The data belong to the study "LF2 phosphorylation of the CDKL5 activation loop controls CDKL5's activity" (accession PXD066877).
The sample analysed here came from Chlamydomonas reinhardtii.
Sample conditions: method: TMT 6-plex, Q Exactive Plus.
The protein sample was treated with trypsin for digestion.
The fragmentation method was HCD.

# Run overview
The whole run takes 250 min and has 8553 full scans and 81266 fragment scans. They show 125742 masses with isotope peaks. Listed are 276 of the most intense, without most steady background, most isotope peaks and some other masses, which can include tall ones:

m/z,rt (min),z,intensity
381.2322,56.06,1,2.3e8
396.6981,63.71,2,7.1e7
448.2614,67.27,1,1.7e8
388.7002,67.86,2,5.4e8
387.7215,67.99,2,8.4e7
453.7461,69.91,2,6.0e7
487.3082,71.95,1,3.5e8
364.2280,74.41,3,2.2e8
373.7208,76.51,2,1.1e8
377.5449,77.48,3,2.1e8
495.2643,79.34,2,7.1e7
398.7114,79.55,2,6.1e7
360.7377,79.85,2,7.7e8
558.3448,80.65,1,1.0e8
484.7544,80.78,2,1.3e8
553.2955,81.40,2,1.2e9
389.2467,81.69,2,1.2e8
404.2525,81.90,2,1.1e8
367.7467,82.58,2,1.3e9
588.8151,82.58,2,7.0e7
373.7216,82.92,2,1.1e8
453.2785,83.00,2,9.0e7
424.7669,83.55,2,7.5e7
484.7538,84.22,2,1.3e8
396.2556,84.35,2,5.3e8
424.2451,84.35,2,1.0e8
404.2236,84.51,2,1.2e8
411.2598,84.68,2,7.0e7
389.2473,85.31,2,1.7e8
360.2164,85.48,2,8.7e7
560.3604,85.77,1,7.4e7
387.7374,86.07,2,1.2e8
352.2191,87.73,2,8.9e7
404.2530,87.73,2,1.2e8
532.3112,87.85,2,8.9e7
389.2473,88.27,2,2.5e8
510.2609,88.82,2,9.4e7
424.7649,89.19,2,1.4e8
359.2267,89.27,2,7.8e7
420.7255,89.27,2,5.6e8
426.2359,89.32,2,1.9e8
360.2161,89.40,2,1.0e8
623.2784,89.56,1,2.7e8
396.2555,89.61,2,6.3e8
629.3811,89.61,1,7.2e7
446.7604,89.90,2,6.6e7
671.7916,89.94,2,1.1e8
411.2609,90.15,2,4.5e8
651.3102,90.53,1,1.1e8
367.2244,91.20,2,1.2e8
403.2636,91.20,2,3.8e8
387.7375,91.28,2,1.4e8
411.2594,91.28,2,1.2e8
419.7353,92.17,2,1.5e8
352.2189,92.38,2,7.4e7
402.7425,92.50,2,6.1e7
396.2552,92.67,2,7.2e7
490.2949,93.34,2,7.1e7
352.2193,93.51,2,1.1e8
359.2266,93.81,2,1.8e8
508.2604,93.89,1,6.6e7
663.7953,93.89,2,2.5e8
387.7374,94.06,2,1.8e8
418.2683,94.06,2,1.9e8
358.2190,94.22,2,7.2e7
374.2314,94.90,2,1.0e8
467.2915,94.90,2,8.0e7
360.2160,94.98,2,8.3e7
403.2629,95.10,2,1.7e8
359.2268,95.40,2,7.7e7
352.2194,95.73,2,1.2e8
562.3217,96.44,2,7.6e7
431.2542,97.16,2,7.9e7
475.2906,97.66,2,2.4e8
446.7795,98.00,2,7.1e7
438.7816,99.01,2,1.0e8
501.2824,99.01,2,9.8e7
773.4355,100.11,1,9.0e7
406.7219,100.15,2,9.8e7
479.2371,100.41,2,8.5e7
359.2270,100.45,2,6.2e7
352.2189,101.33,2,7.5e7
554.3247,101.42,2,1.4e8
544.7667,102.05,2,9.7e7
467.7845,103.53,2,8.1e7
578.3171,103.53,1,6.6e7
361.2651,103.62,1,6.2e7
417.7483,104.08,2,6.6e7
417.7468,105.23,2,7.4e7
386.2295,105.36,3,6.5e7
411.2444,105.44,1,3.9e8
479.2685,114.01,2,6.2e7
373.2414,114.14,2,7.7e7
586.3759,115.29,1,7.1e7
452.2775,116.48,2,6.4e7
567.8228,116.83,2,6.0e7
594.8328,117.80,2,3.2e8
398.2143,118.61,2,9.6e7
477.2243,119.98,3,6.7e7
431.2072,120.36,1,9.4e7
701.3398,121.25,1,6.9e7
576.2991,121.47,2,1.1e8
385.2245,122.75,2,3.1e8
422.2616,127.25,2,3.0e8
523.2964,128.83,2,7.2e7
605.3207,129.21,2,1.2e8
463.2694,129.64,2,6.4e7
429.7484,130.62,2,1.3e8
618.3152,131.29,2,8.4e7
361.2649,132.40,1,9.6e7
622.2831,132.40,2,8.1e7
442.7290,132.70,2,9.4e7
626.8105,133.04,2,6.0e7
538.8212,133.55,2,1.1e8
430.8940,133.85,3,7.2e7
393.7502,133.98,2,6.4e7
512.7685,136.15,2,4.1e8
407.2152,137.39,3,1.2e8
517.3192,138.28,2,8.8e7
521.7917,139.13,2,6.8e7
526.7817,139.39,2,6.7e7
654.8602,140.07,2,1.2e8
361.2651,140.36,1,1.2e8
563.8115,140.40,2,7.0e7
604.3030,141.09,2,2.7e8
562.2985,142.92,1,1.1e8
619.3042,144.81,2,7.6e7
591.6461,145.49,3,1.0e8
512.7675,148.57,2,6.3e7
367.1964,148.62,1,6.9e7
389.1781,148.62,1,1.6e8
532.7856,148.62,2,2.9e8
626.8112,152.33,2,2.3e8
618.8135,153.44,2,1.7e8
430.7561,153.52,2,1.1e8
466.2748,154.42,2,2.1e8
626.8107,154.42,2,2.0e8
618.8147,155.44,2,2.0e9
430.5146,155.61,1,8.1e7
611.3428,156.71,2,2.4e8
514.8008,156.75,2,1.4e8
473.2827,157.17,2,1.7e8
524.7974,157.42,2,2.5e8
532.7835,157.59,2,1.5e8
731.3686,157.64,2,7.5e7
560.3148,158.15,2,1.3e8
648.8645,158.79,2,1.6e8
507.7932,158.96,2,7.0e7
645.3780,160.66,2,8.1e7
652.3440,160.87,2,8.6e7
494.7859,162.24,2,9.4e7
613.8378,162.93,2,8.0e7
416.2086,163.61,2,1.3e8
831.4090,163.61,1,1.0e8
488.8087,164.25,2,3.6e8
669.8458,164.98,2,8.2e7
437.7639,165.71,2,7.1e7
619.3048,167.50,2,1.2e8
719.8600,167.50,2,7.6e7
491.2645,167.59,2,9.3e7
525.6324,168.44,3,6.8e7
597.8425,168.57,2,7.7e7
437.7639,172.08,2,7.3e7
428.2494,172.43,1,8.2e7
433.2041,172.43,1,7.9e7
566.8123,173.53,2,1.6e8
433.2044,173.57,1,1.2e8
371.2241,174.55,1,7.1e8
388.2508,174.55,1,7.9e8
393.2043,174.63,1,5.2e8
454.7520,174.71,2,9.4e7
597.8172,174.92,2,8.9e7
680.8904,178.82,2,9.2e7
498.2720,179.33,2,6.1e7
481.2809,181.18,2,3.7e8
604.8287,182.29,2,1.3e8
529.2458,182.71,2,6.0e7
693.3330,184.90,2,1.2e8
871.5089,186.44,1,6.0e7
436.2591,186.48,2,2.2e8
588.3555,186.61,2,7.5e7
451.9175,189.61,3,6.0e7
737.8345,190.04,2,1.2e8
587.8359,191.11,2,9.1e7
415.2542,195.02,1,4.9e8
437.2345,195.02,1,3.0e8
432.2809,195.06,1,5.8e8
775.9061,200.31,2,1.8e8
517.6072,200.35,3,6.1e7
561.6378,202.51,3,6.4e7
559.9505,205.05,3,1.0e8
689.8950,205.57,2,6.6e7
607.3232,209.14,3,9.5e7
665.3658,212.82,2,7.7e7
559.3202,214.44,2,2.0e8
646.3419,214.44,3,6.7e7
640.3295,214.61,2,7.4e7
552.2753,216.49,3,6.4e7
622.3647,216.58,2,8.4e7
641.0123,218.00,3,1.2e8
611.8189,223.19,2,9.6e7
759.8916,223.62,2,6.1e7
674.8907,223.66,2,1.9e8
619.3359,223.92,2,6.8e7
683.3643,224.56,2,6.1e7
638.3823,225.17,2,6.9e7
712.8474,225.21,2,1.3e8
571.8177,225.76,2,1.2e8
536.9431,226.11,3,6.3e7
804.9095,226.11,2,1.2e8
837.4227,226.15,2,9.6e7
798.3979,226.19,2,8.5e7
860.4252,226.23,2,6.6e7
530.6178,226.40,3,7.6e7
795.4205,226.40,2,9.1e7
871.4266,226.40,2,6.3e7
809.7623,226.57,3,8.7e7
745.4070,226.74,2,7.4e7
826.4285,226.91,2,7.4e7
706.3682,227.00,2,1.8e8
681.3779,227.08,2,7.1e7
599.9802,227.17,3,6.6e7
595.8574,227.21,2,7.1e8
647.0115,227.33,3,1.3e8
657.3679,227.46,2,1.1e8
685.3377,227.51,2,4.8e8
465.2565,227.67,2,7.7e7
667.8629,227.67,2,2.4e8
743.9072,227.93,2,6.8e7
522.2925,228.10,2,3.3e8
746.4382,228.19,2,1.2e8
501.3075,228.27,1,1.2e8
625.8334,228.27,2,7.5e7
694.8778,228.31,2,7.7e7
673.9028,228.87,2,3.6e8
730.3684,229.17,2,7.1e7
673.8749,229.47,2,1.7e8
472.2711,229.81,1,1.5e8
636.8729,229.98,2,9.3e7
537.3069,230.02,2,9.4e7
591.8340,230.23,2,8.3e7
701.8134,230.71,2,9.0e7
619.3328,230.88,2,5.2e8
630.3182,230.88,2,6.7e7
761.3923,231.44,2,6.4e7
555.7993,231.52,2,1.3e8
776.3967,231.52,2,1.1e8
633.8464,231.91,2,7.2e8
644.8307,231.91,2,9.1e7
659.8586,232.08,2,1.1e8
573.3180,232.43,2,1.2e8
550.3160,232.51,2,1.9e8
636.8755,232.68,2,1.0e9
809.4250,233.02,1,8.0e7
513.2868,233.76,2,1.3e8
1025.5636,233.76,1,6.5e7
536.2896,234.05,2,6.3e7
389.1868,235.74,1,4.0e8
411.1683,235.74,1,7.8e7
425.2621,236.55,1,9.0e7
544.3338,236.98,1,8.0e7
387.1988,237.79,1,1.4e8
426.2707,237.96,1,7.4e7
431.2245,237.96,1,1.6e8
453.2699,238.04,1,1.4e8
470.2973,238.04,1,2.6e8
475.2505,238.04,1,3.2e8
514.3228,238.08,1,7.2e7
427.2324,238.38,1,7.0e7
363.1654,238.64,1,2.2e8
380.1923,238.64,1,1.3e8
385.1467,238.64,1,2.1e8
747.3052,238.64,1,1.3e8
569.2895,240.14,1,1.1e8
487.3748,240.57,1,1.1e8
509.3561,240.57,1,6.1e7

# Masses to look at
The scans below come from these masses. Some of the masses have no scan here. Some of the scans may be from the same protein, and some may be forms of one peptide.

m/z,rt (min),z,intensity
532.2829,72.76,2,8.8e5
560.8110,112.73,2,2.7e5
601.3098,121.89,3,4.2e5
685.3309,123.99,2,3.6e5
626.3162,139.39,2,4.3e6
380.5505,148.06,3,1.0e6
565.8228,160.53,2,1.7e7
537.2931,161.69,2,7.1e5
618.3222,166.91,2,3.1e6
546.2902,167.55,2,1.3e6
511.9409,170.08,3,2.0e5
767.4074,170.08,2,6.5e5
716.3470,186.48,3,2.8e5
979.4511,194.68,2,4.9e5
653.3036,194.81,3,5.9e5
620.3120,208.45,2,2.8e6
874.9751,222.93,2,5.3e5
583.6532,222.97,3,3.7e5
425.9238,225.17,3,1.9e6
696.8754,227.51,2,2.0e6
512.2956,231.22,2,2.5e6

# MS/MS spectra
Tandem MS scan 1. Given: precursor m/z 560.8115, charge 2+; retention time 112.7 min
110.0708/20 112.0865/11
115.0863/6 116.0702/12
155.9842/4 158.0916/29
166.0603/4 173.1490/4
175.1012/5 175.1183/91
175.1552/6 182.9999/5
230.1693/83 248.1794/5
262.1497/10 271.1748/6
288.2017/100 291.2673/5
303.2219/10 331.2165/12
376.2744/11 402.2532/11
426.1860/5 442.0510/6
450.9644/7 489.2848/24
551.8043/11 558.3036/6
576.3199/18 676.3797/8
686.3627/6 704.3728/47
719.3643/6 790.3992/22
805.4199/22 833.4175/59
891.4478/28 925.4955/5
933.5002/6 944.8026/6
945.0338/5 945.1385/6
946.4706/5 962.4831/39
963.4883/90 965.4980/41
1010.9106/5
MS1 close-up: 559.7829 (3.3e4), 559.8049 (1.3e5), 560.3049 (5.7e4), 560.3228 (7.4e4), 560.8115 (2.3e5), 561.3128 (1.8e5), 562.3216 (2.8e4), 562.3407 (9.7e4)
Peak identities:
175.1183	y1 +R
288.2017	y2 +L
719.3643	y6
790.3992	y7 +A
331.2165	b1 +[+229.1629]-T
402.2532	b2 +A
489.2848	b3 +S
576.3199	b4 +S
704.3728	b5 +Q
833.4175	b6 +E
158.0916	y1-NH3
271.1748	y2-NH3
558.3036	b4-H2O
686.3627	b5-H2O
303.2219	a1
676.3797	a5
805.4199	a6
551.8043	parent-H2O++
112.0865	imm(R-NH3)
230.1693	cleaved tag
Candidates:
1. [+229.1629]-TASSQELR (confidence 99%)

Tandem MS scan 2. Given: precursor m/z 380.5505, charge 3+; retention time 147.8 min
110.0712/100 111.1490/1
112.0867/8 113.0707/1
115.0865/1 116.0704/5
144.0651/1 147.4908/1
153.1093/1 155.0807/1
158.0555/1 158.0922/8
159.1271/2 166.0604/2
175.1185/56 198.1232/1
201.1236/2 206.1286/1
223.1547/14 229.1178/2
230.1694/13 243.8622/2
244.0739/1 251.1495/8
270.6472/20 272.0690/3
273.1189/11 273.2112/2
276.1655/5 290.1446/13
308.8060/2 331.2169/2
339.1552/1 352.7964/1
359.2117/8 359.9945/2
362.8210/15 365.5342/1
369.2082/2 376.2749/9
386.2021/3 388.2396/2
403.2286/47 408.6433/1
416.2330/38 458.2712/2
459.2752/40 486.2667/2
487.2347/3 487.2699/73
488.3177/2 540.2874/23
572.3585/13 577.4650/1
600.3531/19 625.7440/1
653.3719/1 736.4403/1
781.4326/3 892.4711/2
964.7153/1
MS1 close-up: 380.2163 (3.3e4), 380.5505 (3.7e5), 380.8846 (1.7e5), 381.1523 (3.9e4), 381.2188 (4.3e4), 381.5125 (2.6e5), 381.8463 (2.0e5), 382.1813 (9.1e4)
Peak identities:
175.1185	y1 +R
290.1446	y2 +D
403.2286	y3 +I
540.2874	y4 +H
270.6472	y4++
653.3719	y5 +I
781.4326	y7 +GA
359.2117	b1 +[+229.1629]-E
416.2330	b2 +G
487.2699	b3 +A
600.3531	b4 +I
369.2082	b5++ +H
158.0922	y1-NH3
273.1189	y2-NH3
386.2021	y3-NH3
331.2169	a1
388.2396	a2
459.2752	a3
572.3585	a4
201.1236	internal-ID-CO
223.1547	internal-IH-CO
229.1178	internal-ID
251.1495	internal-IH
110.0712	imm(H)
112.0867	imm(R-NH3)
230.1694	cleaved tag
Candidates:
1. [+229.1629]-EGAIHIDR (confidence 95%)

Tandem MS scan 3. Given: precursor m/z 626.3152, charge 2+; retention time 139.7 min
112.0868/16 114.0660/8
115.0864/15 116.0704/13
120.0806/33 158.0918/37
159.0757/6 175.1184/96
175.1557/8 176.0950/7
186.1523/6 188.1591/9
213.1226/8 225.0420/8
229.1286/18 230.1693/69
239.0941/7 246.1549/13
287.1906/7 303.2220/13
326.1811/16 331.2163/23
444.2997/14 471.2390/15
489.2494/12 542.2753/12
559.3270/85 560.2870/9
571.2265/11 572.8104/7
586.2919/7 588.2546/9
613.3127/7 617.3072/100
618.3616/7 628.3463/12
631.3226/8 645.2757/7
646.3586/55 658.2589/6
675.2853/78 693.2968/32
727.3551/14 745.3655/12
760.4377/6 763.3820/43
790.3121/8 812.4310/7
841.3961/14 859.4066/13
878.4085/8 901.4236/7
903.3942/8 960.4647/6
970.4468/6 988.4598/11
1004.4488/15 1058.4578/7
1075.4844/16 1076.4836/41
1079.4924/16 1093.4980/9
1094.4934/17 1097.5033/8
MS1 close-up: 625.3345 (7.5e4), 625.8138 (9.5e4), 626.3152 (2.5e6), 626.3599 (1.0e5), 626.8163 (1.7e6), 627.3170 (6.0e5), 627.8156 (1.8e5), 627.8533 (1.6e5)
Peak identities:
175.1184	y1 +R
246.1549	y2 +A
693.2968	y6
331.2163	b1 +[+229.1629]-T
444.2997	b2 +L
559.3270	b3 +D
646.3586	b4 +S
158.0918	y1-NH3
229.1286	y2-NH3
588.2546	y5-H2O
675.2853	y6-H2O
790.3121	y7-H2O
903.3942	y8-H2O
628.3463	b4-H2O
901.4236	b6-H2O
988.4598	b7-H2O
303.2220	a1
618.3616	a4
617.3072	parent-H2O++
159.0757	internal-SA
112.0868	imm(R-NH3)
230.1693	cleaved tag
Candidates:
1. [+229.1629]-TLDSP[+15.9949]C[+57.0215]SAR (confidence 75%)

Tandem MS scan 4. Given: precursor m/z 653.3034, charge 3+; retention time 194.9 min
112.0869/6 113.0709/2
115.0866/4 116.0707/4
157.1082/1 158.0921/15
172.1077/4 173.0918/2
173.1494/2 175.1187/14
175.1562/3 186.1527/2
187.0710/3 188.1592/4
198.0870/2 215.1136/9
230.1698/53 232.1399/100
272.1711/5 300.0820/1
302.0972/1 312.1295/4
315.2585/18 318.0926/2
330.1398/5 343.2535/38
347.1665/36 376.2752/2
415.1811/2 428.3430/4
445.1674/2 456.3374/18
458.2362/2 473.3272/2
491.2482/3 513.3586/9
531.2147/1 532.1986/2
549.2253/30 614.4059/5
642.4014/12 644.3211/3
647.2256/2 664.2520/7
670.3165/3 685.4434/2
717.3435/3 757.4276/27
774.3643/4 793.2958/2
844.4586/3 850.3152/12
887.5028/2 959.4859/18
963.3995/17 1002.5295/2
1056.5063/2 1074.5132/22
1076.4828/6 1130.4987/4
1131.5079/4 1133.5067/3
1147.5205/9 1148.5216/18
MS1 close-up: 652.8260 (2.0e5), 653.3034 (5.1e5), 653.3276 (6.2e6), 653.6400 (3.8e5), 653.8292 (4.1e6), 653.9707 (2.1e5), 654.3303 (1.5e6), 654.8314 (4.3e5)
Peak identities:
175.1187	y1 +R
272.1711	y2 +P
458.2362	y4 +GE
670.3165	y6 +PD
491.2482	b2 +[+229.1629]-C[+57.0215]T
717.3435	b4 +PE
774.3643	b5 +G
157.1082	y1-H2O
158.0921	y1-NH3
112.0869	imm(R-NH3)
230.1698	cleaved tag
Candidates:
1. [+229.1629]-C[+57.0215]TPEGPC[+57.0215]SAVPDGEPR (confidence 90%)
Further peaks fit a co-eluting peptide: [+229.1629]-LLGEDSDDGR/2 at m/z 653.33, with y2 232.1399, y3 347.1665, b2 456.3374, b3 513.3586, y5 549.2253, b4 642.4014, y6 664.2520, b5 757.4276, y7 793.2958, b6 844.4586, y8 850.3152, b7 959.4859, y9 963.3995, b8 1074.5132

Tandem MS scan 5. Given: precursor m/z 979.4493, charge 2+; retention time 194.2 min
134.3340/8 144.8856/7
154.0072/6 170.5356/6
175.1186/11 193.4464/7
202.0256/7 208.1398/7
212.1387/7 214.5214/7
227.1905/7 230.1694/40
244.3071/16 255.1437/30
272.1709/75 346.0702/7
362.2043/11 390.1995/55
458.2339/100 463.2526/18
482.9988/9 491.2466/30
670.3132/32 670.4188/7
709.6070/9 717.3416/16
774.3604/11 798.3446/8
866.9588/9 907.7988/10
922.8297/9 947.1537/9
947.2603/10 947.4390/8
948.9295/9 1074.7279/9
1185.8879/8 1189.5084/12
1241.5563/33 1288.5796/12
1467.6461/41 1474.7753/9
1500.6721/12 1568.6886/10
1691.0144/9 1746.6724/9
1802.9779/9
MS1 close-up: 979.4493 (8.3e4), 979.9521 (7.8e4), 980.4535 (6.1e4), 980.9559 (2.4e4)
Same neutral mass as scan 4, in a different charge state. The peaks in common include scan 4's b2, b4, b5, y1, y2, y4 and y6.
Peak identities:
175.1186	y1 +R
272.1709	y2 +P
458.2339	y4 +GE
670.3132	y6 +PD
1241.5563	y12
1467.6461	y14 +PE
1568.6886	y15 +T
390.1995	b1 +[+229.1629]-C[+57.0215]
491.2466	b2 +T
717.3416	b4 +PE
774.3604	b5 +G
1189.5084	b9
1288.5796	b10 +V
1500.6721	b12 +PD
255.1437	y2-NH3
362.2043	a1
463.2526	a2
230.1694	cleaved tag
Candidates:
1. [+229.1629]-C[+57.0215]TPEGPC[+57.0215]SAVPDGEPR (confidence 99%)

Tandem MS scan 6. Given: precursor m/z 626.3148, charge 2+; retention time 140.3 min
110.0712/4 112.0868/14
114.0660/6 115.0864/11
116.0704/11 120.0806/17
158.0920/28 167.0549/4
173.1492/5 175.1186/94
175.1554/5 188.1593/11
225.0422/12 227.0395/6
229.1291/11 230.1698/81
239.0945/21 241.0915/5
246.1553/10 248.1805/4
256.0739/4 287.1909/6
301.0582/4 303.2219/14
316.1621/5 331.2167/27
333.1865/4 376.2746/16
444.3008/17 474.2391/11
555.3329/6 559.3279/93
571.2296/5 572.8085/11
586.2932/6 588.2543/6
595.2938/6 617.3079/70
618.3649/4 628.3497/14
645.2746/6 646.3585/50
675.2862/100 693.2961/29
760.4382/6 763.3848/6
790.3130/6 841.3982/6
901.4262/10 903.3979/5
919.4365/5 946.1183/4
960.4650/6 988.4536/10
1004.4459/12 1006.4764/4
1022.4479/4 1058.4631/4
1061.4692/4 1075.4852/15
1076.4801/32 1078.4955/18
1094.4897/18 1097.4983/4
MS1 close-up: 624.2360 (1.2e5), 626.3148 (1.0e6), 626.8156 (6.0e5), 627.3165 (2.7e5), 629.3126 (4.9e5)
Peak identities:
175.1186	y1 +R
246.1553	y2 +A
333.1865	y3 +S
693.2961	y6 +SP[+15.9949]C[+57.0215]
331.2167	b1 +[+229.1629]-T
444.3008	b2 +L
559.3279	b3 +D
646.3585	b4 +S
919.4365	b6 +P[+15.9949]C[+57.0215]
1006.4764	b7 +S
158.0920	y1-NH3
229.1291	y2-NH3
316.1621	y3-NH3
588.2543	y5-H2O
675.2862	y6-H2O
790.3130	y7-H2O
903.3979	y8-H2O
628.3497	b4-H2O
901.4262	b6-H2O
988.4536	b7-H2O
303.2219	a1
618.3649	a4
617.3079	parent-H2O++
112.0868	imm(R-NH3)
230.1698	cleaved tag
Candidates:
1. [+229.1629]-TLDSP[+15.9949]C[+57.0215]SAR (confidence 90%)

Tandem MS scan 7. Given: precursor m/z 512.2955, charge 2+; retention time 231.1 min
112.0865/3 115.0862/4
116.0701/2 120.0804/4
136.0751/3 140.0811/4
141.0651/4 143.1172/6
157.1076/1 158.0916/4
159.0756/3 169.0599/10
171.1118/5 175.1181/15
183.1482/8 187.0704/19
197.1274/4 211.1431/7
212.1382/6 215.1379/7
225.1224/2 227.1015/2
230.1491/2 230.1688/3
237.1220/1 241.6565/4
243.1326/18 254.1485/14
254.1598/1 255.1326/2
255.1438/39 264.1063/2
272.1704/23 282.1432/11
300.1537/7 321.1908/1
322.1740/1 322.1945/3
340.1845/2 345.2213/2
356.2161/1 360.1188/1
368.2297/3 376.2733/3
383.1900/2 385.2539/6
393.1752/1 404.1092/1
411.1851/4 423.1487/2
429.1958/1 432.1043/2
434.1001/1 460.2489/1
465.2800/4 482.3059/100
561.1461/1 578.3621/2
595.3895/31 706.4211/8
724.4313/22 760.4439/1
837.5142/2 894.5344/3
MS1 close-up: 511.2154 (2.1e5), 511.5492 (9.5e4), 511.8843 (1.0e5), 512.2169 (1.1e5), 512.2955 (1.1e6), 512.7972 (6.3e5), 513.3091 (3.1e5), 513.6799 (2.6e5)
Peak identities:
175.1181	y1 +R
272.1704	y2 +P
385.2539	y3 +L
482.3059	y4 +P
241.6565	y4++
595.3895	y5 +L
724.4313	y6 +E
837.5142	y7 +L
894.5344	y8 +G
187.0704	b2 +EG
300.1537	b3 +L
429.1958	b4 +E
157.1076	y1-H2O
158.0916	y1-NH3
254.1598	y2-H2O
255.1438	y2-NH3
368.2297	y3-NH3
465.2800	y4-NH3
578.3621	y5-NH3
706.4211	y6-H2O
169.0599	b2-H2O
282.1432	b3-H2O
411.1851	b4-H2O
159.0756	a2
143.1172	internal-GL-CO
171.1118	internal-GL
183.1482	internal-LP-CO
211.1431	internal-LP
215.1379	internal-LE-CO
225.1224	internal-LE-H2O
243.1326	internal-LE
322.1740	internal-ELP-H2O
340.1845	internal-ELP
356.2161	internal-LEL
112.0865	imm(R-NH3)
Candidates:
1. EGLELPLPR (confidence 99%)

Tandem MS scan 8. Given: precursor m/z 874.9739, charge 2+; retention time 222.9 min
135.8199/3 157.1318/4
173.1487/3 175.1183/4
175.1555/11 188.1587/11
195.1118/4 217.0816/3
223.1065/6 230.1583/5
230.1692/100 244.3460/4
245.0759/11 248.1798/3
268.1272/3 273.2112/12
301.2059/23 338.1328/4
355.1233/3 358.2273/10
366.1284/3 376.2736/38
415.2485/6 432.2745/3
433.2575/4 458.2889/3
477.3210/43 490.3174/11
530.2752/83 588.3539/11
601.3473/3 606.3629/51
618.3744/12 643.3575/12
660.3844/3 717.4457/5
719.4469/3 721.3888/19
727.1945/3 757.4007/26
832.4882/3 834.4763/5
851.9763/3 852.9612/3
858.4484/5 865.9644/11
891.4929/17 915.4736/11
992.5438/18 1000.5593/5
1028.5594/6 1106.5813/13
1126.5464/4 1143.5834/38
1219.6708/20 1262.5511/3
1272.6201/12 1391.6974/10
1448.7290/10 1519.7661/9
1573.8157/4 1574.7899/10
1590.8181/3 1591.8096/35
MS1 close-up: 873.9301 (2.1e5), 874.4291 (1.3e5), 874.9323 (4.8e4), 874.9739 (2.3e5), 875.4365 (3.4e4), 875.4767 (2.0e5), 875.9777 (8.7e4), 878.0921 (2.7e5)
Peak identities:
376.2736	y1 +K[+229.1629]
477.3210	y2 +T
606.3629	y3 +E
721.3888	y4 +D
834.4763	y5 +L
891.4929	y6 +G
992.5438	y7 +T
1106.5813	y8 +N
1219.6708	y9 +L
1448.7290	y12 +GGD
301.2059	b1 +[+229.1629]-A
358.2273	b2 +G
415.2485	b3 +G
530.2752	b4 +D
643.3575	b5 +L
757.4007	b6 +N
858.4484	b7 +T
915.4736	b8 +G
1028.5594	b9 +L
1143.5834	b10 +D
1272.6201	b11 +E
588.3539	y3-H2O
1126.5464	b10-NH3
273.2112	a1
1000.5593	a9
865.9644	parent-H2O++
217.0816	internal-DE-CO
245.0759	internal-DE
230.1692	cleaved tag
Candidates:
1. [+229.1629]-AGGDLNTGLDETK[+229.1629] (confidence 99%)

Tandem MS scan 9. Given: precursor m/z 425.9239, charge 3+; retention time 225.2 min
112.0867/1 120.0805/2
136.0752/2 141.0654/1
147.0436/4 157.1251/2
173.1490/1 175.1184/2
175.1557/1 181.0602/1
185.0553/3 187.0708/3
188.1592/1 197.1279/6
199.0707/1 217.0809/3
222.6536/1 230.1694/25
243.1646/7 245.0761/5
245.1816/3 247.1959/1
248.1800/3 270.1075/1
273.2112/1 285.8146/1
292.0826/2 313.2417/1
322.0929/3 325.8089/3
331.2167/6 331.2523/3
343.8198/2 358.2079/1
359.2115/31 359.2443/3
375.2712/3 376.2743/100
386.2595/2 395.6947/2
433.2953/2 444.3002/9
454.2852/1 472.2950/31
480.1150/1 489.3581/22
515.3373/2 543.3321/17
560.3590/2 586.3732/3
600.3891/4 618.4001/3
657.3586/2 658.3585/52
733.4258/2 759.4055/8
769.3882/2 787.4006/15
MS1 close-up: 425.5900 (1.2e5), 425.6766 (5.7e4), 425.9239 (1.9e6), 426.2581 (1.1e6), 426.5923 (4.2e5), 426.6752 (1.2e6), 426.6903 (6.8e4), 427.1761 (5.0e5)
Peak identities:
376.2743	y1 +K[+229.1629]
489.3581	y2 +I
245.1816	y2++
618.4001	y3 +E
733.4258	y4 +D
359.2115	b1 +[+229.1629]-E
472.2950	b2 +I
543.3321	b3 +A
658.3585	b4 +D
787.4006	b5 +E
359.2443	y1-NH3
600.3891	y3-H2O
358.2079	y4-H2O++
454.2852	b2-H2O
769.3882	b5-H2O
331.2167	a1
444.3002	a2
515.3373	a3
759.4055	a5
187.0708	internal-AD
217.0809	internal-DE-CO
245.0761	internal-DE
230.1694	cleaved tag
Candidates:
1. [+229.1629]-EIADEIK[+229.1629] (confidence 98%)

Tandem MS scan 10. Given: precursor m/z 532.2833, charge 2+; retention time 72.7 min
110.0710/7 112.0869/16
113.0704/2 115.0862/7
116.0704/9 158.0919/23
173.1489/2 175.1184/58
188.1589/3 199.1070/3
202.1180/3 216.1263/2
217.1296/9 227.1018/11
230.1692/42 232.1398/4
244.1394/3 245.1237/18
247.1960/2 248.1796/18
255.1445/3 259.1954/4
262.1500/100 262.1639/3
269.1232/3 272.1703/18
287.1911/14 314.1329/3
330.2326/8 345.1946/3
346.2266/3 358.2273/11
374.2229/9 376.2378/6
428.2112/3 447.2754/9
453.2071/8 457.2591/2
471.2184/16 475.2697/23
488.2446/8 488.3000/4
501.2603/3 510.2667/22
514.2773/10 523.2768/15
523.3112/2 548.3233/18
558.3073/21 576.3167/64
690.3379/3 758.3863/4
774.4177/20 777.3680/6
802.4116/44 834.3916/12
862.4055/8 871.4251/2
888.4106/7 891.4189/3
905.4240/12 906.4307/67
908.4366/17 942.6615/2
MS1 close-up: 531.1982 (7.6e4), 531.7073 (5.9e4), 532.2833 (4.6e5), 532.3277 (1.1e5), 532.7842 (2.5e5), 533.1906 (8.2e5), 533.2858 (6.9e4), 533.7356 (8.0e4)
Peak identities:
175.1184	y1 +R
262.1500	y2 +S
488.2446	y4 +PE
690.3379	y6 +TT
777.3680	y7 +S
287.1911	b1 +[+229.1629]-G
374.2229	b2 +S
475.2697	b3 +T
576.3167	b4 +T
802.4116	b6 +PE
158.0919	y1-NH3
244.1394	y2-H2O
245.1237	y2-NH3
471.2184	y4-NH3
457.2591	b3-H2O
558.3073	b4-H2O
871.4251	b7-H2O
259.1954	a1
346.2266	a2
447.2754	a3
548.3233	a4
774.4177	a6
523.2768	parent-H2O++
199.1070	internal-TP
227.1018	internal-PE
314.1329	internal-PES
112.0869	imm(R-NH3)
230.1692	cleaved tag
Candidates:
1. [+229.1629]-GSTTPESR (confidence 99%)

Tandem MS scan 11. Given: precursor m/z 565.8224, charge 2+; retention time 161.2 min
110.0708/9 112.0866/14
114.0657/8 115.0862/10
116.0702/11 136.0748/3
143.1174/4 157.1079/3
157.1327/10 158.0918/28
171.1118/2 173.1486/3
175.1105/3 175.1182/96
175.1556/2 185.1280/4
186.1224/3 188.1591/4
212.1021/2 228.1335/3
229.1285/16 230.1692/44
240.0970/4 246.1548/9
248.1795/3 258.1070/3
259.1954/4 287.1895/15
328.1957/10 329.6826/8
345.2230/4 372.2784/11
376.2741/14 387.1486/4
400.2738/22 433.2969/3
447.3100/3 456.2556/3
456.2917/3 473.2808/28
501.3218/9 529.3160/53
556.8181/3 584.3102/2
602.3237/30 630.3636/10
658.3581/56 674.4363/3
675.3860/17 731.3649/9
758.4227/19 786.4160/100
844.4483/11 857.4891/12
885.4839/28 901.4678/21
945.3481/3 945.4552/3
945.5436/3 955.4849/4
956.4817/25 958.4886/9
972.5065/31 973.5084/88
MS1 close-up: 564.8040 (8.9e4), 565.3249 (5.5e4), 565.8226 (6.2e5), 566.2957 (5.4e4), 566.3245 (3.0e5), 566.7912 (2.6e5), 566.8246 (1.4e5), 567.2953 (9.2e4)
Peak identities:
175.1182	y1 +R
246.1548	y2 +A
345.2230	y3 +V
473.2808	y4 +Q
602.3237	y5 +E
731.3649	y6 +E
844.4483	y7 +L
287.1895	b1 +[+229.1629]-G
400.2738	b2 +L
529.3160	b3 +E
658.3581	b4 +E
786.4160	b5 +Q
885.4839	b6 +V
157.1079	y1-H2O
158.0918	y1-NH3
229.1285	y2-NH3
328.1957	y3-NH3
456.2556	y4-NH3
584.3102	y5-H2O
259.1954	a1
372.2784	a2
501.3218	a3
630.3636	a4
758.4227	a5
857.4891	a6
556.8181	parent-H2O++
143.1174	internal-VA-CO
171.1118	internal-VA
228.1335	internal-QV
240.0970	internal-EQ-H2O
258.1070	internal-EQ
387.1486	internal-EEQ
112.0866	imm(R-NH3)
230.1692	cleaved tag
Candidates:
1. [+229.1629]-GLEEQVAR (confidence 99%)

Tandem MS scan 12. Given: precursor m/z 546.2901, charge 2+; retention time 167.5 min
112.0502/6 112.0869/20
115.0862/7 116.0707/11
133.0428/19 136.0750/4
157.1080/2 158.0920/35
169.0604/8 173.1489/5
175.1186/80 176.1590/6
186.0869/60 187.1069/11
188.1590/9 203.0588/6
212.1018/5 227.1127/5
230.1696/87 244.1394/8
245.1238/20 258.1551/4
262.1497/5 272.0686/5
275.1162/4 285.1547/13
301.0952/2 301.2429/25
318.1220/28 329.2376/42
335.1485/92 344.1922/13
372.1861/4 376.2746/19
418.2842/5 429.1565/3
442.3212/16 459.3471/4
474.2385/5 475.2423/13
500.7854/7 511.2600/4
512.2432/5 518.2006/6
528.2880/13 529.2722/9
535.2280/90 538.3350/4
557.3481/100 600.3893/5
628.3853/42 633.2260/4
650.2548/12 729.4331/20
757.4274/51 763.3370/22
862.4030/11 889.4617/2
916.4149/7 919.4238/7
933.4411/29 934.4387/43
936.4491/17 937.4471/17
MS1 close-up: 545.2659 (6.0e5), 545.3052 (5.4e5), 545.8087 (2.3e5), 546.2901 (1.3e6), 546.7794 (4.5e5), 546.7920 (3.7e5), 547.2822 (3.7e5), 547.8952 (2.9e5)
Peak identities:
175.1186	y1 +R
335.1485	y2 +C[+57.0215]
535.2280	y4 +AE
650.2548	y5 +D
763.3370	y6 +L
329.2376	b1 +[+229.1629]-V
442.3212	b2 +L
557.3481	b3 +D
628.3853	b4 +A
757.4274	b5 +E
157.1080	y1-H2O
158.0920	y1-NH3
318.1220	y2-NH3
518.2006	y4-NH3
633.2260	y5-NH3
301.2429	a1
600.3893	a4
729.4331	a5
112.0869	imm(R-NH3)
133.0428	imm(C(cam))
230.1696	cleaved tag
Candidates:
1. [+229.1629]-VLDAEC[+57.0215]R (confidence 99%)

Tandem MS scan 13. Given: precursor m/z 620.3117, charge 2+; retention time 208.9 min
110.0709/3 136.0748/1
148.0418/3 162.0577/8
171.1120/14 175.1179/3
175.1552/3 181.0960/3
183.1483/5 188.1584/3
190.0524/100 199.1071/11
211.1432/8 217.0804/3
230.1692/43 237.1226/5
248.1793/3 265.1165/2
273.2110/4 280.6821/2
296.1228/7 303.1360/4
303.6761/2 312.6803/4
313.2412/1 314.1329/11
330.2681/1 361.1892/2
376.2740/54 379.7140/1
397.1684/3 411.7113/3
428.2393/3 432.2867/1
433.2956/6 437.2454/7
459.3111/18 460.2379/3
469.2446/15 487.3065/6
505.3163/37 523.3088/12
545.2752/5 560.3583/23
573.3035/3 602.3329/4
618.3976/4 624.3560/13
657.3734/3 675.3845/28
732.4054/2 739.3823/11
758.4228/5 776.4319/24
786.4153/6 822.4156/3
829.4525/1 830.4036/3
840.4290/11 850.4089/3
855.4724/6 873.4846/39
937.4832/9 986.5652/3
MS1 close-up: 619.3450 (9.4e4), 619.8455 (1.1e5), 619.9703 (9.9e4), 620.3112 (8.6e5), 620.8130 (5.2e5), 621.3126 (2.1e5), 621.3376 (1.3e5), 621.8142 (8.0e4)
Peak identities:
376.2740	y1 +K[+229.1629]
523.3088	y2 +M[+15.9949]
624.3560	y3 +T
739.3823	y4 +D
840.4290	y5 +T
937.4832	y6 +P
469.2446	y6++
190.0524	b1 +[+42.0106]-M[+15.9949]
303.1360	b2 +L
459.3111	y2-CH4SO
560.3583	y3-CH4SO
675.3845	y4-CH4SO
361.1892	y4-H2O++
776.4319	y5-CH4SO
822.4156	y5-H2O
411.7113	y5-H2O++
873.4846	y6-CH4SO
437.2454	y6-CH4SO++
460.2379	y6-H2O++
986.5652	y7-CH4SO
162.0577	a1
296.1228	internal-PTD-H2O
314.1329	internal-PTD
230.1692	cleaved tag
Candidates:
1. [+42.0106]-M[+15.9949]LPTDTM[+15.9949]K[+229.1629] (confidence 99%)

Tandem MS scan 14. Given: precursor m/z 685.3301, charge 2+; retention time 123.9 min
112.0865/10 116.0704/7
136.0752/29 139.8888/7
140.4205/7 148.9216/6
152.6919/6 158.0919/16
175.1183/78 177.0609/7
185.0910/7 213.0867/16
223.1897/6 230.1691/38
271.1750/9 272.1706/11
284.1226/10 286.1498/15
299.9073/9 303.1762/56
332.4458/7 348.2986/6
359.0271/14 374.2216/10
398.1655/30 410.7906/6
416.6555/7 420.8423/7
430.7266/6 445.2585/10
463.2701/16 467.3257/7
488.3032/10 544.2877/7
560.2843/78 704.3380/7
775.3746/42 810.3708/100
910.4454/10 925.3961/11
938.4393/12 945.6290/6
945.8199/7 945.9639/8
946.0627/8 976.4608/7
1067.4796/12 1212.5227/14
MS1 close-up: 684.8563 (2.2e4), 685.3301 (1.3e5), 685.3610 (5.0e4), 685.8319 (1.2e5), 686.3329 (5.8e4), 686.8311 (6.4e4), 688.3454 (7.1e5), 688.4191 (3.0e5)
Peak identities:
175.1183	y1 +R
303.1762	y2 +Q
810.3708	y7
925.3961	y8 +N[+0.9840]
374.2216	b2 +[+229.1629]-GS
445.2585	b3 +A
560.2843	b4 +N[+0.9840]
704.3380	b6 +GS
775.3746	b7 +A
938.4393	b8 +Y
1067.4796	b9 +E
158.0919	y1-NH3
286.1498	y2-NH3
910.4454	a8
112.0865	imm(R-NH3)
136.0752	imm(Y)
230.1691	cleaved tag
Candidates:
1. [+229.1629]-GSAN[+0.9840]GSAYEQR (confidence 99%)

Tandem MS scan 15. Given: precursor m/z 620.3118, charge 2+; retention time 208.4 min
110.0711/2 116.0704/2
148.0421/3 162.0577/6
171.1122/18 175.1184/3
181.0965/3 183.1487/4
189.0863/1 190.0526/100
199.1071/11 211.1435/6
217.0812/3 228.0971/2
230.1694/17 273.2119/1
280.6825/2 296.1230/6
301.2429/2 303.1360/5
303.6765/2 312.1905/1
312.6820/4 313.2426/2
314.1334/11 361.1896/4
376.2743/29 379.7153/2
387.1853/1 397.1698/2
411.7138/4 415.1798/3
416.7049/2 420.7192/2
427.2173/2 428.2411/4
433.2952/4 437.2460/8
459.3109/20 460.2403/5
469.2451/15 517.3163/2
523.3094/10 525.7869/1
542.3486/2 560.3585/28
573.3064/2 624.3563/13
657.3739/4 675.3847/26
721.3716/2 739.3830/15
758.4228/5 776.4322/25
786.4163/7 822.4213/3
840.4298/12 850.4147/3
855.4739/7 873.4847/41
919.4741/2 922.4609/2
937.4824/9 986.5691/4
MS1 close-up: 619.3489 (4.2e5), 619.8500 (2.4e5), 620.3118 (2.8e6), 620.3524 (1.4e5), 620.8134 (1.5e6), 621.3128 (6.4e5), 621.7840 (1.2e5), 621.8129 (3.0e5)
Same precursor as scan 13. Recurring here: that scan's b2, y1, y2, y3, y4, y5, y6 and y6++.
Peak identities:
376.2743	y1 +K[+229.1629]
523.3094	y2 +M[+15.9949]
624.3563	y3 +T
739.3830	y4 +D
840.4298	y5 +T
420.7192	y5++
937.4824	y6 +P
469.2451	y6++
525.7869	y7++ +L
190.0526	b1 +[+42.0106]-M[+15.9949]
303.1360	b2 +L
459.3109	y2-CH4SO
560.3585	y3-CH4SO
675.3847	y4-CH4SO
721.3716	y4-H2O
361.1896	y4-H2O++
776.4322	y5-CH4SO
822.4213	y5-H2O
411.7138	y5-H2O++
873.4847	y6-CH4SO
919.4741	y6-H2O
437.2460	y6-CH4SO++
460.2403	y6-H2O++
986.5691	y7-CH4SO
162.0577	a1
171.1122	internal-PT-CO
181.0965	internal-PT-H2O
183.1487	internal-LP-CO
189.0863	internal-TD-CO
199.1071	internal-PT
211.1435	internal-LP
217.0812	internal-TD
296.1230	internal-PTD-H2O
312.1905	internal-LPT
314.1334	internal-PTD
415.1798	internal-PTDT
427.2173	internal-LPTD
230.1694	cleaved tag
Candidates:
1. [+42.0106]-M[+15.9949]LPTDTM[+15.9949]K[+229.1629] (confidence 99%)

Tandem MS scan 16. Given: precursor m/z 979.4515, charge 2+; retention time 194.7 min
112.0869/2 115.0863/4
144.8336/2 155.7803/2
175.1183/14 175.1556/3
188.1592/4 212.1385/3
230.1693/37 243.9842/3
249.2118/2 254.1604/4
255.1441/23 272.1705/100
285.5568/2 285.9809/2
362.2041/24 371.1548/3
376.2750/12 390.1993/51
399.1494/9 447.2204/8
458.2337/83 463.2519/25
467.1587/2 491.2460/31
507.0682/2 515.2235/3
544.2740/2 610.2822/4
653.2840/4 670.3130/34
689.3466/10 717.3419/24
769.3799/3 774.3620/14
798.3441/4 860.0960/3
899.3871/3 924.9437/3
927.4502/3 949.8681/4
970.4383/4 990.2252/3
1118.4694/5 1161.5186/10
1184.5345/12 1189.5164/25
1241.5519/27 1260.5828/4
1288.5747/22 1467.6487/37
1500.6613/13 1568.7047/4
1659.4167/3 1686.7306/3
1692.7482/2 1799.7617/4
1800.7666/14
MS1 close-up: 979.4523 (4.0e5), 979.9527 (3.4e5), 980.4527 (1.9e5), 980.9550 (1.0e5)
The same neutral mass as scan 4, in a different charge state and at about the same time. Shared peaks include that scan's b2, b4, b5, y1, y2, y4 and y6.
Peak identities:
175.1183	y1 +R
272.1705	y2 +P
458.2337	y4 +GE
670.3130	y6 +PD
769.3799	y7 +V
927.4502	y9 +SA
1184.5345	y11 +PC[+57.0215]
1241.5519	y12 +G
1467.6487	y14 +PE
1568.7047	y15 +T
390.1993	b1 +[+229.1629]-C[+57.0215]
491.2460	b2 +T
717.3419	b4 +PE
774.3620	b5 +G
1118.4694	b8 +PC[+57.0215]S
1189.5164	b9 +A
1288.5747	b10 +V
1500.6613	b12 +PD
1686.7306	b14 +GE
254.1604	y2-H2O
255.1441	y2-NH3
653.2840	y6-NH3
362.2041	a1
463.2519	a2
689.3466	a4
1161.5186	a9
1260.5828	a10
970.4383	parent-H2O++
399.1494	internal-PDGE
515.2235	internal-PC[+57.0215]SAV
112.0869	imm(R-NH3)
230.1693	cleaved tag
Candidates:
1. [+229.1629]-C[+57.0215]TPEGPC[+57.0215]SAVPDGEPR (confidence 99%)

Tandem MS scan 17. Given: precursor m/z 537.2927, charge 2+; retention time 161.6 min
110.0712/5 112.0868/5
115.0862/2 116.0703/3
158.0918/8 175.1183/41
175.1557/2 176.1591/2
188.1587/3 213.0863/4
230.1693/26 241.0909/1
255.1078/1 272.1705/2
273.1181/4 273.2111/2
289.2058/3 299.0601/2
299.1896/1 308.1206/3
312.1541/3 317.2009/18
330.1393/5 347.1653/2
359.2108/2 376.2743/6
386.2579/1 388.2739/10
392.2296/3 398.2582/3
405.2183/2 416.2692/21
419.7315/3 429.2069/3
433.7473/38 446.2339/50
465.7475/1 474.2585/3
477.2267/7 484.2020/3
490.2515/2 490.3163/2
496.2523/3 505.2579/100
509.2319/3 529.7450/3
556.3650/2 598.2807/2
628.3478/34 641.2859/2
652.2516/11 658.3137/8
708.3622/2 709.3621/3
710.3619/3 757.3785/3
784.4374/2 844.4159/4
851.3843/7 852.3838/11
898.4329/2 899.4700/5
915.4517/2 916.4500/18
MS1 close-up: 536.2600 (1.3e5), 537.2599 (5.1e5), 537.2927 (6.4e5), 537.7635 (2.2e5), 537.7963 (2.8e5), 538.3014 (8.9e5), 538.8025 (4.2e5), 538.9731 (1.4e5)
Peak identities:
175.1183	y1 +R
347.1653	y3 +GD
446.2339	y4 +V
658.3137	y6 +PD
757.3785	y7 +V
317.2009	b1 +[+229.1629]-S
416.2692	b2 +V
628.3478	b4 +PD
784.4374	b6 +VG
899.4700	b7 +D
158.0918	y1-NH3
273.1181	y2-NH3
330.1393	y3-NH3
429.2069	y4-NH3
641.2859	y6-NH3
398.2582	b2-H2O
289.2058	a1
388.2739	a2
213.0863	internal-PD
312.1541	internal-VPD
484.2020	internal-PDVGD
112.0868	imm(R-NH3)
230.1693	cleaved tag
Candidates:
1. [+229.1629]-SVPDVGDR (confidence 99%)

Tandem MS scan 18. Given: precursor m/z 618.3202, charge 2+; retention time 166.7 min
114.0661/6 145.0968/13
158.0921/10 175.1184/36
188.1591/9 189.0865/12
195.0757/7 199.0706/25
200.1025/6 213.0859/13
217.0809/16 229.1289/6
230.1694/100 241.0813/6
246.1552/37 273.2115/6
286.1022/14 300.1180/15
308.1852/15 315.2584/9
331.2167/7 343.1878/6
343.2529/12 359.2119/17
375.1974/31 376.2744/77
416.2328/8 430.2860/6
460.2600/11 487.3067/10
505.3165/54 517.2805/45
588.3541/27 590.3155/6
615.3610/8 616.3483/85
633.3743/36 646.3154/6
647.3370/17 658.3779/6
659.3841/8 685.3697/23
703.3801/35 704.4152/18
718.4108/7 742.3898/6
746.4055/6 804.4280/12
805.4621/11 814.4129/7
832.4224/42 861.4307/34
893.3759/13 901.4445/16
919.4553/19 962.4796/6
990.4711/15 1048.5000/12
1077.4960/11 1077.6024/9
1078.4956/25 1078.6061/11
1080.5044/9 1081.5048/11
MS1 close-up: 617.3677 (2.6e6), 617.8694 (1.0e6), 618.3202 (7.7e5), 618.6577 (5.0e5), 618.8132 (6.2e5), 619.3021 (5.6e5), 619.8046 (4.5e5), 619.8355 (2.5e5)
Peak identities:
175.1184	y1 +R
246.1552	y2 +A
375.1974	y3 +E
646.3154	y6 +GVD
893.3759	y8 +SC[+57.0215]
343.2529	b1 +[+229.1629]-L
430.2860	b2 +S
590.3155	b3 +C[+57.0215]
647.3370	b4 +G
746.4055	b5 +V
861.4307	b6 +D
990.4711	b7 +E
158.0921	y1-NH3
229.1289	y2-NH3
315.2584	a1
718.4108	a5
962.4796	a7
230.1694	cleaved tag
Candidates:
1. [+229.1629]-LSC[+57.0215]GVDEAR (confidence 90%)

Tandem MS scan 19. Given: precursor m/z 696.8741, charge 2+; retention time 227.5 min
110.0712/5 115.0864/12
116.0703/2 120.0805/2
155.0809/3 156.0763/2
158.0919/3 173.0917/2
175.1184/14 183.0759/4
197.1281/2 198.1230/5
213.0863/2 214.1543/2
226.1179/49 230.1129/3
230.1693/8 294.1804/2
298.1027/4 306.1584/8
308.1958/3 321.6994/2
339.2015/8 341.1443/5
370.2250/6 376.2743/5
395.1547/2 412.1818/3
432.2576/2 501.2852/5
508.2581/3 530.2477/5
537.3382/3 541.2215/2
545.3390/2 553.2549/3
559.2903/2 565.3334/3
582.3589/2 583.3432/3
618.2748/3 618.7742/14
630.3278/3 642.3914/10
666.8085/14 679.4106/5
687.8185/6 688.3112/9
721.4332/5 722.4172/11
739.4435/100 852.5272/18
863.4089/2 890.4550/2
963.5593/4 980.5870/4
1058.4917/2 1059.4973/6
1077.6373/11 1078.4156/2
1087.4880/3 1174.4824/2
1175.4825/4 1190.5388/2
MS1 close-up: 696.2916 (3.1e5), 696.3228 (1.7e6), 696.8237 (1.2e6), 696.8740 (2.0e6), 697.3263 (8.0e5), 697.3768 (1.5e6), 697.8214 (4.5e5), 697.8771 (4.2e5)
Peak identities:
175.1184	y1 +R
432.2576	y4 +TGV
545.3390	y5 +L
642.3914	y6 +P
321.6994	y6++
739.4435	y7 +P
370.2250	y7++
852.5272	y8 +L
980.5870	y9 +Q
1077.6373	y10 +P
541.2215	b5
158.0919	y1-NH3
721.4332	y7-H2O
722.4172	y7-NH3
963.5593	y9-NH3
183.0759	b2-H2O
298.1027	b3-H2O
395.1547	b4-H2O
173.0917	a2
198.1230	internal-PQ-CO
213.0863	internal-DP
226.1179	internal-PQ
308.1958	internal-LPP
339.2015	internal-PQL
341.1443	internal-DPQ
412.1818	internal-ADPQ
565.3334	internal-PPLTGV
Candidates:
1. EADPQLPPLTGVR (confidence 90%)

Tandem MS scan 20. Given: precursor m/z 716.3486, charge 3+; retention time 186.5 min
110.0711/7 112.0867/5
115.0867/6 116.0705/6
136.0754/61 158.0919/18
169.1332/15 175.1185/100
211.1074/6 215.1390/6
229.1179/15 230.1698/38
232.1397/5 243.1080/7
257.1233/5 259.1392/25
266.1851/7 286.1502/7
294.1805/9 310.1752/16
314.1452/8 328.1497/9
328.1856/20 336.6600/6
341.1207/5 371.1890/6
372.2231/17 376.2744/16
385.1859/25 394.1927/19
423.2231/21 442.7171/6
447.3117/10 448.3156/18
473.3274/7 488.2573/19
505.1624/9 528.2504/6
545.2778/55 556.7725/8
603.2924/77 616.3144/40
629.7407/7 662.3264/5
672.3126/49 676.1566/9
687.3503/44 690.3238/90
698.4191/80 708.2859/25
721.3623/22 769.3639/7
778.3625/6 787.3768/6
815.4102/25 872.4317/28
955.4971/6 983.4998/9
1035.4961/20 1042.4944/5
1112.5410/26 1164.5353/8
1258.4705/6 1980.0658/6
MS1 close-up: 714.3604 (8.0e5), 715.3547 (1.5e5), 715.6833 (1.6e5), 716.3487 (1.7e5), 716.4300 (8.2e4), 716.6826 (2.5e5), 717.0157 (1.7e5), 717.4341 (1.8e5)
Peak identities:
175.1185	y1 +R
232.1397	y2 +G
545.2778	y7
616.3144	y8 +A
687.3503	y9 +A
815.4102	y11 +GA
872.4317	y12 +G
1035.4961	y13 +Y
1164.5353	y14 +E
603.2924	b4
690.3238	b5 +S
787.3768	b6 +P
983.4998	b8 +PV
1112.5410	b9 +E
158.0919	y1-NH3
286.1502	y3-NH3
528.2504	y7-NH3
371.1890	y10-NH3++
672.3126	b5-H2O
769.3639	b6-H2O
662.3264	a5
955.4971	a8
211.1074	internal-VE-H2O
229.1179	internal-VE
243.1080	internal-AGGG
257.1233	internal-GGAA
294.1805	internal-PPV
423.2231	internal-PPVE
112.0867	imm(R-NH3)
136.0754	imm(Y)
230.1698	cleaved tag
Candidates:
1. [+229.1629]-GSNDSPPVEYGGAAAGGGAAGR (confidence 99%)

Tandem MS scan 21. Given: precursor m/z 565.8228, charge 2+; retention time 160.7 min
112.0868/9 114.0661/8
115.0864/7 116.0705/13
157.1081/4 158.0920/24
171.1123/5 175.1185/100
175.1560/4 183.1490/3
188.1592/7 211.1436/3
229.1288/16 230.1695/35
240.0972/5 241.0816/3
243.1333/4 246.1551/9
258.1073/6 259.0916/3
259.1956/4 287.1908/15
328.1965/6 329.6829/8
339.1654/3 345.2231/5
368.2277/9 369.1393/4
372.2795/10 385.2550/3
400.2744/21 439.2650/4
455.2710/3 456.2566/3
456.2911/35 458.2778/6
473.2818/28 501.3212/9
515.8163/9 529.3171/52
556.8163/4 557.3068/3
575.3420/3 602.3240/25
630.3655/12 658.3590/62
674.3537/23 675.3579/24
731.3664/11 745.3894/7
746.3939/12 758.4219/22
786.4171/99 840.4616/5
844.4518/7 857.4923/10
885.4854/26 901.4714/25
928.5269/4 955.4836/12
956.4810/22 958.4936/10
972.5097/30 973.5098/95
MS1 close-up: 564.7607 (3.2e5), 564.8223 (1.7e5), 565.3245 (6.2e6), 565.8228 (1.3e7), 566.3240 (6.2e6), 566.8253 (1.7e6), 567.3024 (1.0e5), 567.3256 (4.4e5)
Same precursor as scan 11. Recurring here: that scan's b6, y1, y2, y3, y4, y5, y6 and y7.
Peak identities:
175.1185	y1 +R
246.1551	y2 +A
345.2231	y3 +V
473.2818	y4 +Q
602.3240	y5 +E
731.3664	y6 +E
844.4518	y7 +L
287.1908	b1 +[+229.1629]-G
400.2744	b2 +L
529.3171	b3 +E
658.3590	b4 +E
786.4171	b5 +Q
885.4854	b6 +V
157.1081	y1-H2O
158.0920	y1-NH3
229.1288	y2-NH3
328.1965	y3-NH3
455.2710	y4-H2O
456.2566	y4-NH3
259.1956	a1
372.2795	a2
501.3212	a3
630.3655	a4
758.4219	a5
857.4923	a6
556.8163	parent-H2O++
557.3068	parent-NH3++
171.1123	internal-VA
240.0972	internal-EQ-H2O
241.0816	internal-EE-H2O
243.1333	internal-LE
258.1073	internal-EQ
259.0916	internal-EE
112.0868	imm(R-NH3)
230.1695	cleaved tag
Candidates:
1. [+229.1629]-GLEEQVAR (confidence 99%)

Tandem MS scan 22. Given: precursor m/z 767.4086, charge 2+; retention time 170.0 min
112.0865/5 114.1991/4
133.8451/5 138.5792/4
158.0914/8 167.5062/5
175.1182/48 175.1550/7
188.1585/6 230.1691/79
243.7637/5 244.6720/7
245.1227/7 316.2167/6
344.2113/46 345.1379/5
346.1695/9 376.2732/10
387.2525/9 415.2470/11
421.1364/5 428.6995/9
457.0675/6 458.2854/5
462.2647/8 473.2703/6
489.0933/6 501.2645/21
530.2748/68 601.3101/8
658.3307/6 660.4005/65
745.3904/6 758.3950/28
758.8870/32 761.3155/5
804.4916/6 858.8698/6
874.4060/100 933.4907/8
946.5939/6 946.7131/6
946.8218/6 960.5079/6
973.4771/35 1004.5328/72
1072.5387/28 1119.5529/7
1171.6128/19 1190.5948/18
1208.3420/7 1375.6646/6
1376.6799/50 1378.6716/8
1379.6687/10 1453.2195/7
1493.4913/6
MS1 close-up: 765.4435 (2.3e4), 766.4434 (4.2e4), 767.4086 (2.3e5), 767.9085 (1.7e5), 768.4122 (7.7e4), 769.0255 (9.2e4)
Peak identities:
175.1182	y1 +R
462.2647	y4 +VTS
660.4005	y6 +VV
933.4907	y9 +GTD
1004.5328	y10 +A
1119.5529	y11 +D
1190.5948	y12 +A
344.2113	b1 +[+229.1629]-N
415.2470	b2 +A
530.2748	b3 +D
601.3101	b4 +A
658.3307	b5 +G
874.4060	b7 +TD
973.4771	b8 +V
1072.5387	b9 +V
1171.6128	b10 +V
158.0914	y1-NH3
245.1227	y2-NH3
346.1695	y3-NH3
316.2167	a1
387.2525	a2
758.3950	parent-H2O++
758.8870	parent-NH3++
345.1379	internal-DAGT
112.0865	imm(R-NH3)
230.1691	cleaved tag
Candidates:
1. [+229.1629]-NADAGTDVVVTSR (confidence 99%)

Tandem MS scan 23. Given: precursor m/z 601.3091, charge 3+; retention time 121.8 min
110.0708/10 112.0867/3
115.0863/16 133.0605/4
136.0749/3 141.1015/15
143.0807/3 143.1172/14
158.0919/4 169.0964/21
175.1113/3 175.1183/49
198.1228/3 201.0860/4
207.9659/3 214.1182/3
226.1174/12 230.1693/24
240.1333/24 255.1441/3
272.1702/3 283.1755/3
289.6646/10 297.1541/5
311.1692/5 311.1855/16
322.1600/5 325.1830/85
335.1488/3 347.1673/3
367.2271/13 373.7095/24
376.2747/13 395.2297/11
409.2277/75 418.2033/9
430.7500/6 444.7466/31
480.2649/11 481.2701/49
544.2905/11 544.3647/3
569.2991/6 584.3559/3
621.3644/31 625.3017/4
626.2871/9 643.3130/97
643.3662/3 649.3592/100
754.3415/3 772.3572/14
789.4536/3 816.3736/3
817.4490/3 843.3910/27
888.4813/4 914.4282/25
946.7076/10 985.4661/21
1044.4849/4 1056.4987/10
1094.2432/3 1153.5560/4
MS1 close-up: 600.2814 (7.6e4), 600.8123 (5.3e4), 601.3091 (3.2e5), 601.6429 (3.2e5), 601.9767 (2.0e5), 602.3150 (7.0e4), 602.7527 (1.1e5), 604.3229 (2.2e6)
Peak identities:
175.1183	y1 +R
347.1673	y3 +GD
418.2033	y4 +A
643.3130	y6 +PQ
322.1600	y6++
772.3572	y7 +E
843.3910	y8 +A
914.4282	y9 +A
985.4661	y10 +A
1056.4987	y11 +A
1153.5560	y12 +P
367.2271	b1 +[+229.1629]-H
481.2701	b3 +GG
289.6646	b4++ +P
649.3592	b5 +A
325.1830	b5++
373.7095	b6++ +P
817.4490	b7 +A
409.2277	b7++
888.4813	b8 +A
444.7466	b8++
480.2649	b9++ +A
158.0919	y1-NH3
625.3017	y6-H2O
626.2871	y6-NH3
754.3415	y7-H2O
621.3644	a5
789.4536	a7
115.0863	internal-AA-CO
141.1015	internal-PA-CO
143.0807	internal-AA
169.0964	internal-PA
198.1228	internal-PQ-CO
201.0860	internal-AE
214.1182	internal-AAA
226.1174	internal-PQ
240.1333	internal-APA
297.1541	internal-PQA
311.1692	internal-APAA
110.0708	imm(H)
112.0867	imm(R-NH3)
230.1693	cleaved tag
Candidates:
1. [+229.1629]-HGGPAPAAAAEPQAGDR (confidence 99%)

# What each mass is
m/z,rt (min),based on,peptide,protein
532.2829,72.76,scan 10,[+229.1629]-GSTTPESR,EF-hand domain-containing protein (A0A2K3D1D4)
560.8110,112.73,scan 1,[+229.1629]-TASSQELR,Ion transport domain-containing protein (A0A2K3D4R3)
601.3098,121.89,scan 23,[+229.1629]-HGGPAPAAAAEPQAGDR,Ion transport domain-containing protein (A0A2K3DAR0)
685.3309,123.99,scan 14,[+229.1629]-GSAN[+0.9840]GSAYEQR,Ion transport domain-containing protein (A0A2K3DAR0)
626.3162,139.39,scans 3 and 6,[+229.1629]-TLDSP[+15.9949]C[+57.0215]SAR,Uncharacterized protein (A8IY81)
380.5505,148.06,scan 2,[+229.1629]-EGAIHIDR,EF-hand domain-containing protein (A0A2K3D1D4)
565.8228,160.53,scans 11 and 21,[+229.1629]-GLEEQVAR,NSG7
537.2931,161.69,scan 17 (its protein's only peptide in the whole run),[+229.1629]-SVPDVGDR,Phosphoserine aminotransferase (A8IH03) (rests on one peptide)
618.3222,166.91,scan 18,[+229.1629]-LSC[+57.0215]GVDEAR,Uncharacterized protein (A8IHS0)
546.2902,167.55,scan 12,[+229.1629]-VLDAEC[+57.0215]R,Uncharacterized protein (A8IHS0)
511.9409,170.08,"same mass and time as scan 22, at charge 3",[+229.1629]-NADAGTDVVVTSR,EF-hand domain-containing protein (A0A2K3D1D4)
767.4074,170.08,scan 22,[+229.1629]-NADAGTDVVVTSR,EF-hand domain-containing protein (A0A2K3D1D4)
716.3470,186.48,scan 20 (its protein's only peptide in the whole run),[+229.1629]-GSNDSPPVEYGGAAAGGGAAGR,Argonaute-like protein (A0A2K3DTU5) (rests on one peptide)
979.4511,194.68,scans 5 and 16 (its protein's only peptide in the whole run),[+229.1629]-C[+57.0215]TPEGPC[+57.0215]SAVPDGEPR,Cilia- and flagella-associated protein 44 (A0A2K3DCF8) (rests on one peptide)
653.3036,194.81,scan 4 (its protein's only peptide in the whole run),[+229.1629]-C[+57.0215]TPEGPC[+57.0215]SAVPDGEPR,Cilia- and flagella-associated protein 44 (A0A2K3DCF8) (rests on one peptide)
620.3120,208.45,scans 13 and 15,[+42.0106]-M[+15.9949]LPTDTM[+15.9949]K[+229.1629],Uncharacterized protein (A8IY81)
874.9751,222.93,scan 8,[+229.1629]-AGGDLNTGLDETK[+229.1629],NSG7
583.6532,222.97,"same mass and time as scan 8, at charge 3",[+229.1629]-AGGDLNTGLDETK[+229.1629],NSG7
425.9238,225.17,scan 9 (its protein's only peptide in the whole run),[+229.1629]-EIADEIK[+229.1629],TCTEX2B (rests on one peptide)
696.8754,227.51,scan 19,EADPQLPPLTGVR,Uncharacterized protein (A8IY81)
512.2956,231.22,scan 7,EGLELPLPR,Uncharacterized protein (A8IY81)

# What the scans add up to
- Scans 2, 10 and 22: 3 peptides of EF-hand domain-containing protein (CHLRE_13g604050v5, A0A2K3D1D4). These scans cover residues 53-60, 600-612 and 2053-2060 of its 3554 residues.
- Scans 6, 7, 13, 15 and 19: 4 peptides of Uncharacterized protein (CHLRE_12g545850v5, A8IY81). These scans cover residues 1-8, 250-262, 265-273 and 296-304 of its 391 residues. Scan 3 may belong here too.
- Scans 8, 11 and 21: 2 peptides of NSG7 protein (NSG7, Q65Z19). These scans cover residues 428-435 and 698-710 of its 770 residues.
- Scans 12 and 18: 2 peptides of Uncharacterized protein (CHLRE_07g326100v5, A8IHS0). These scans cover residues 114-120 and 250-258 of its 439 residues.
- Scans 14 and 23: 2 peptides of Ion transport domain-containing protein (CHLRE_10g444850v5, A0A2K3DAR0). These scans cover residues 921-931 and 2401-2417 of its 3838 residues.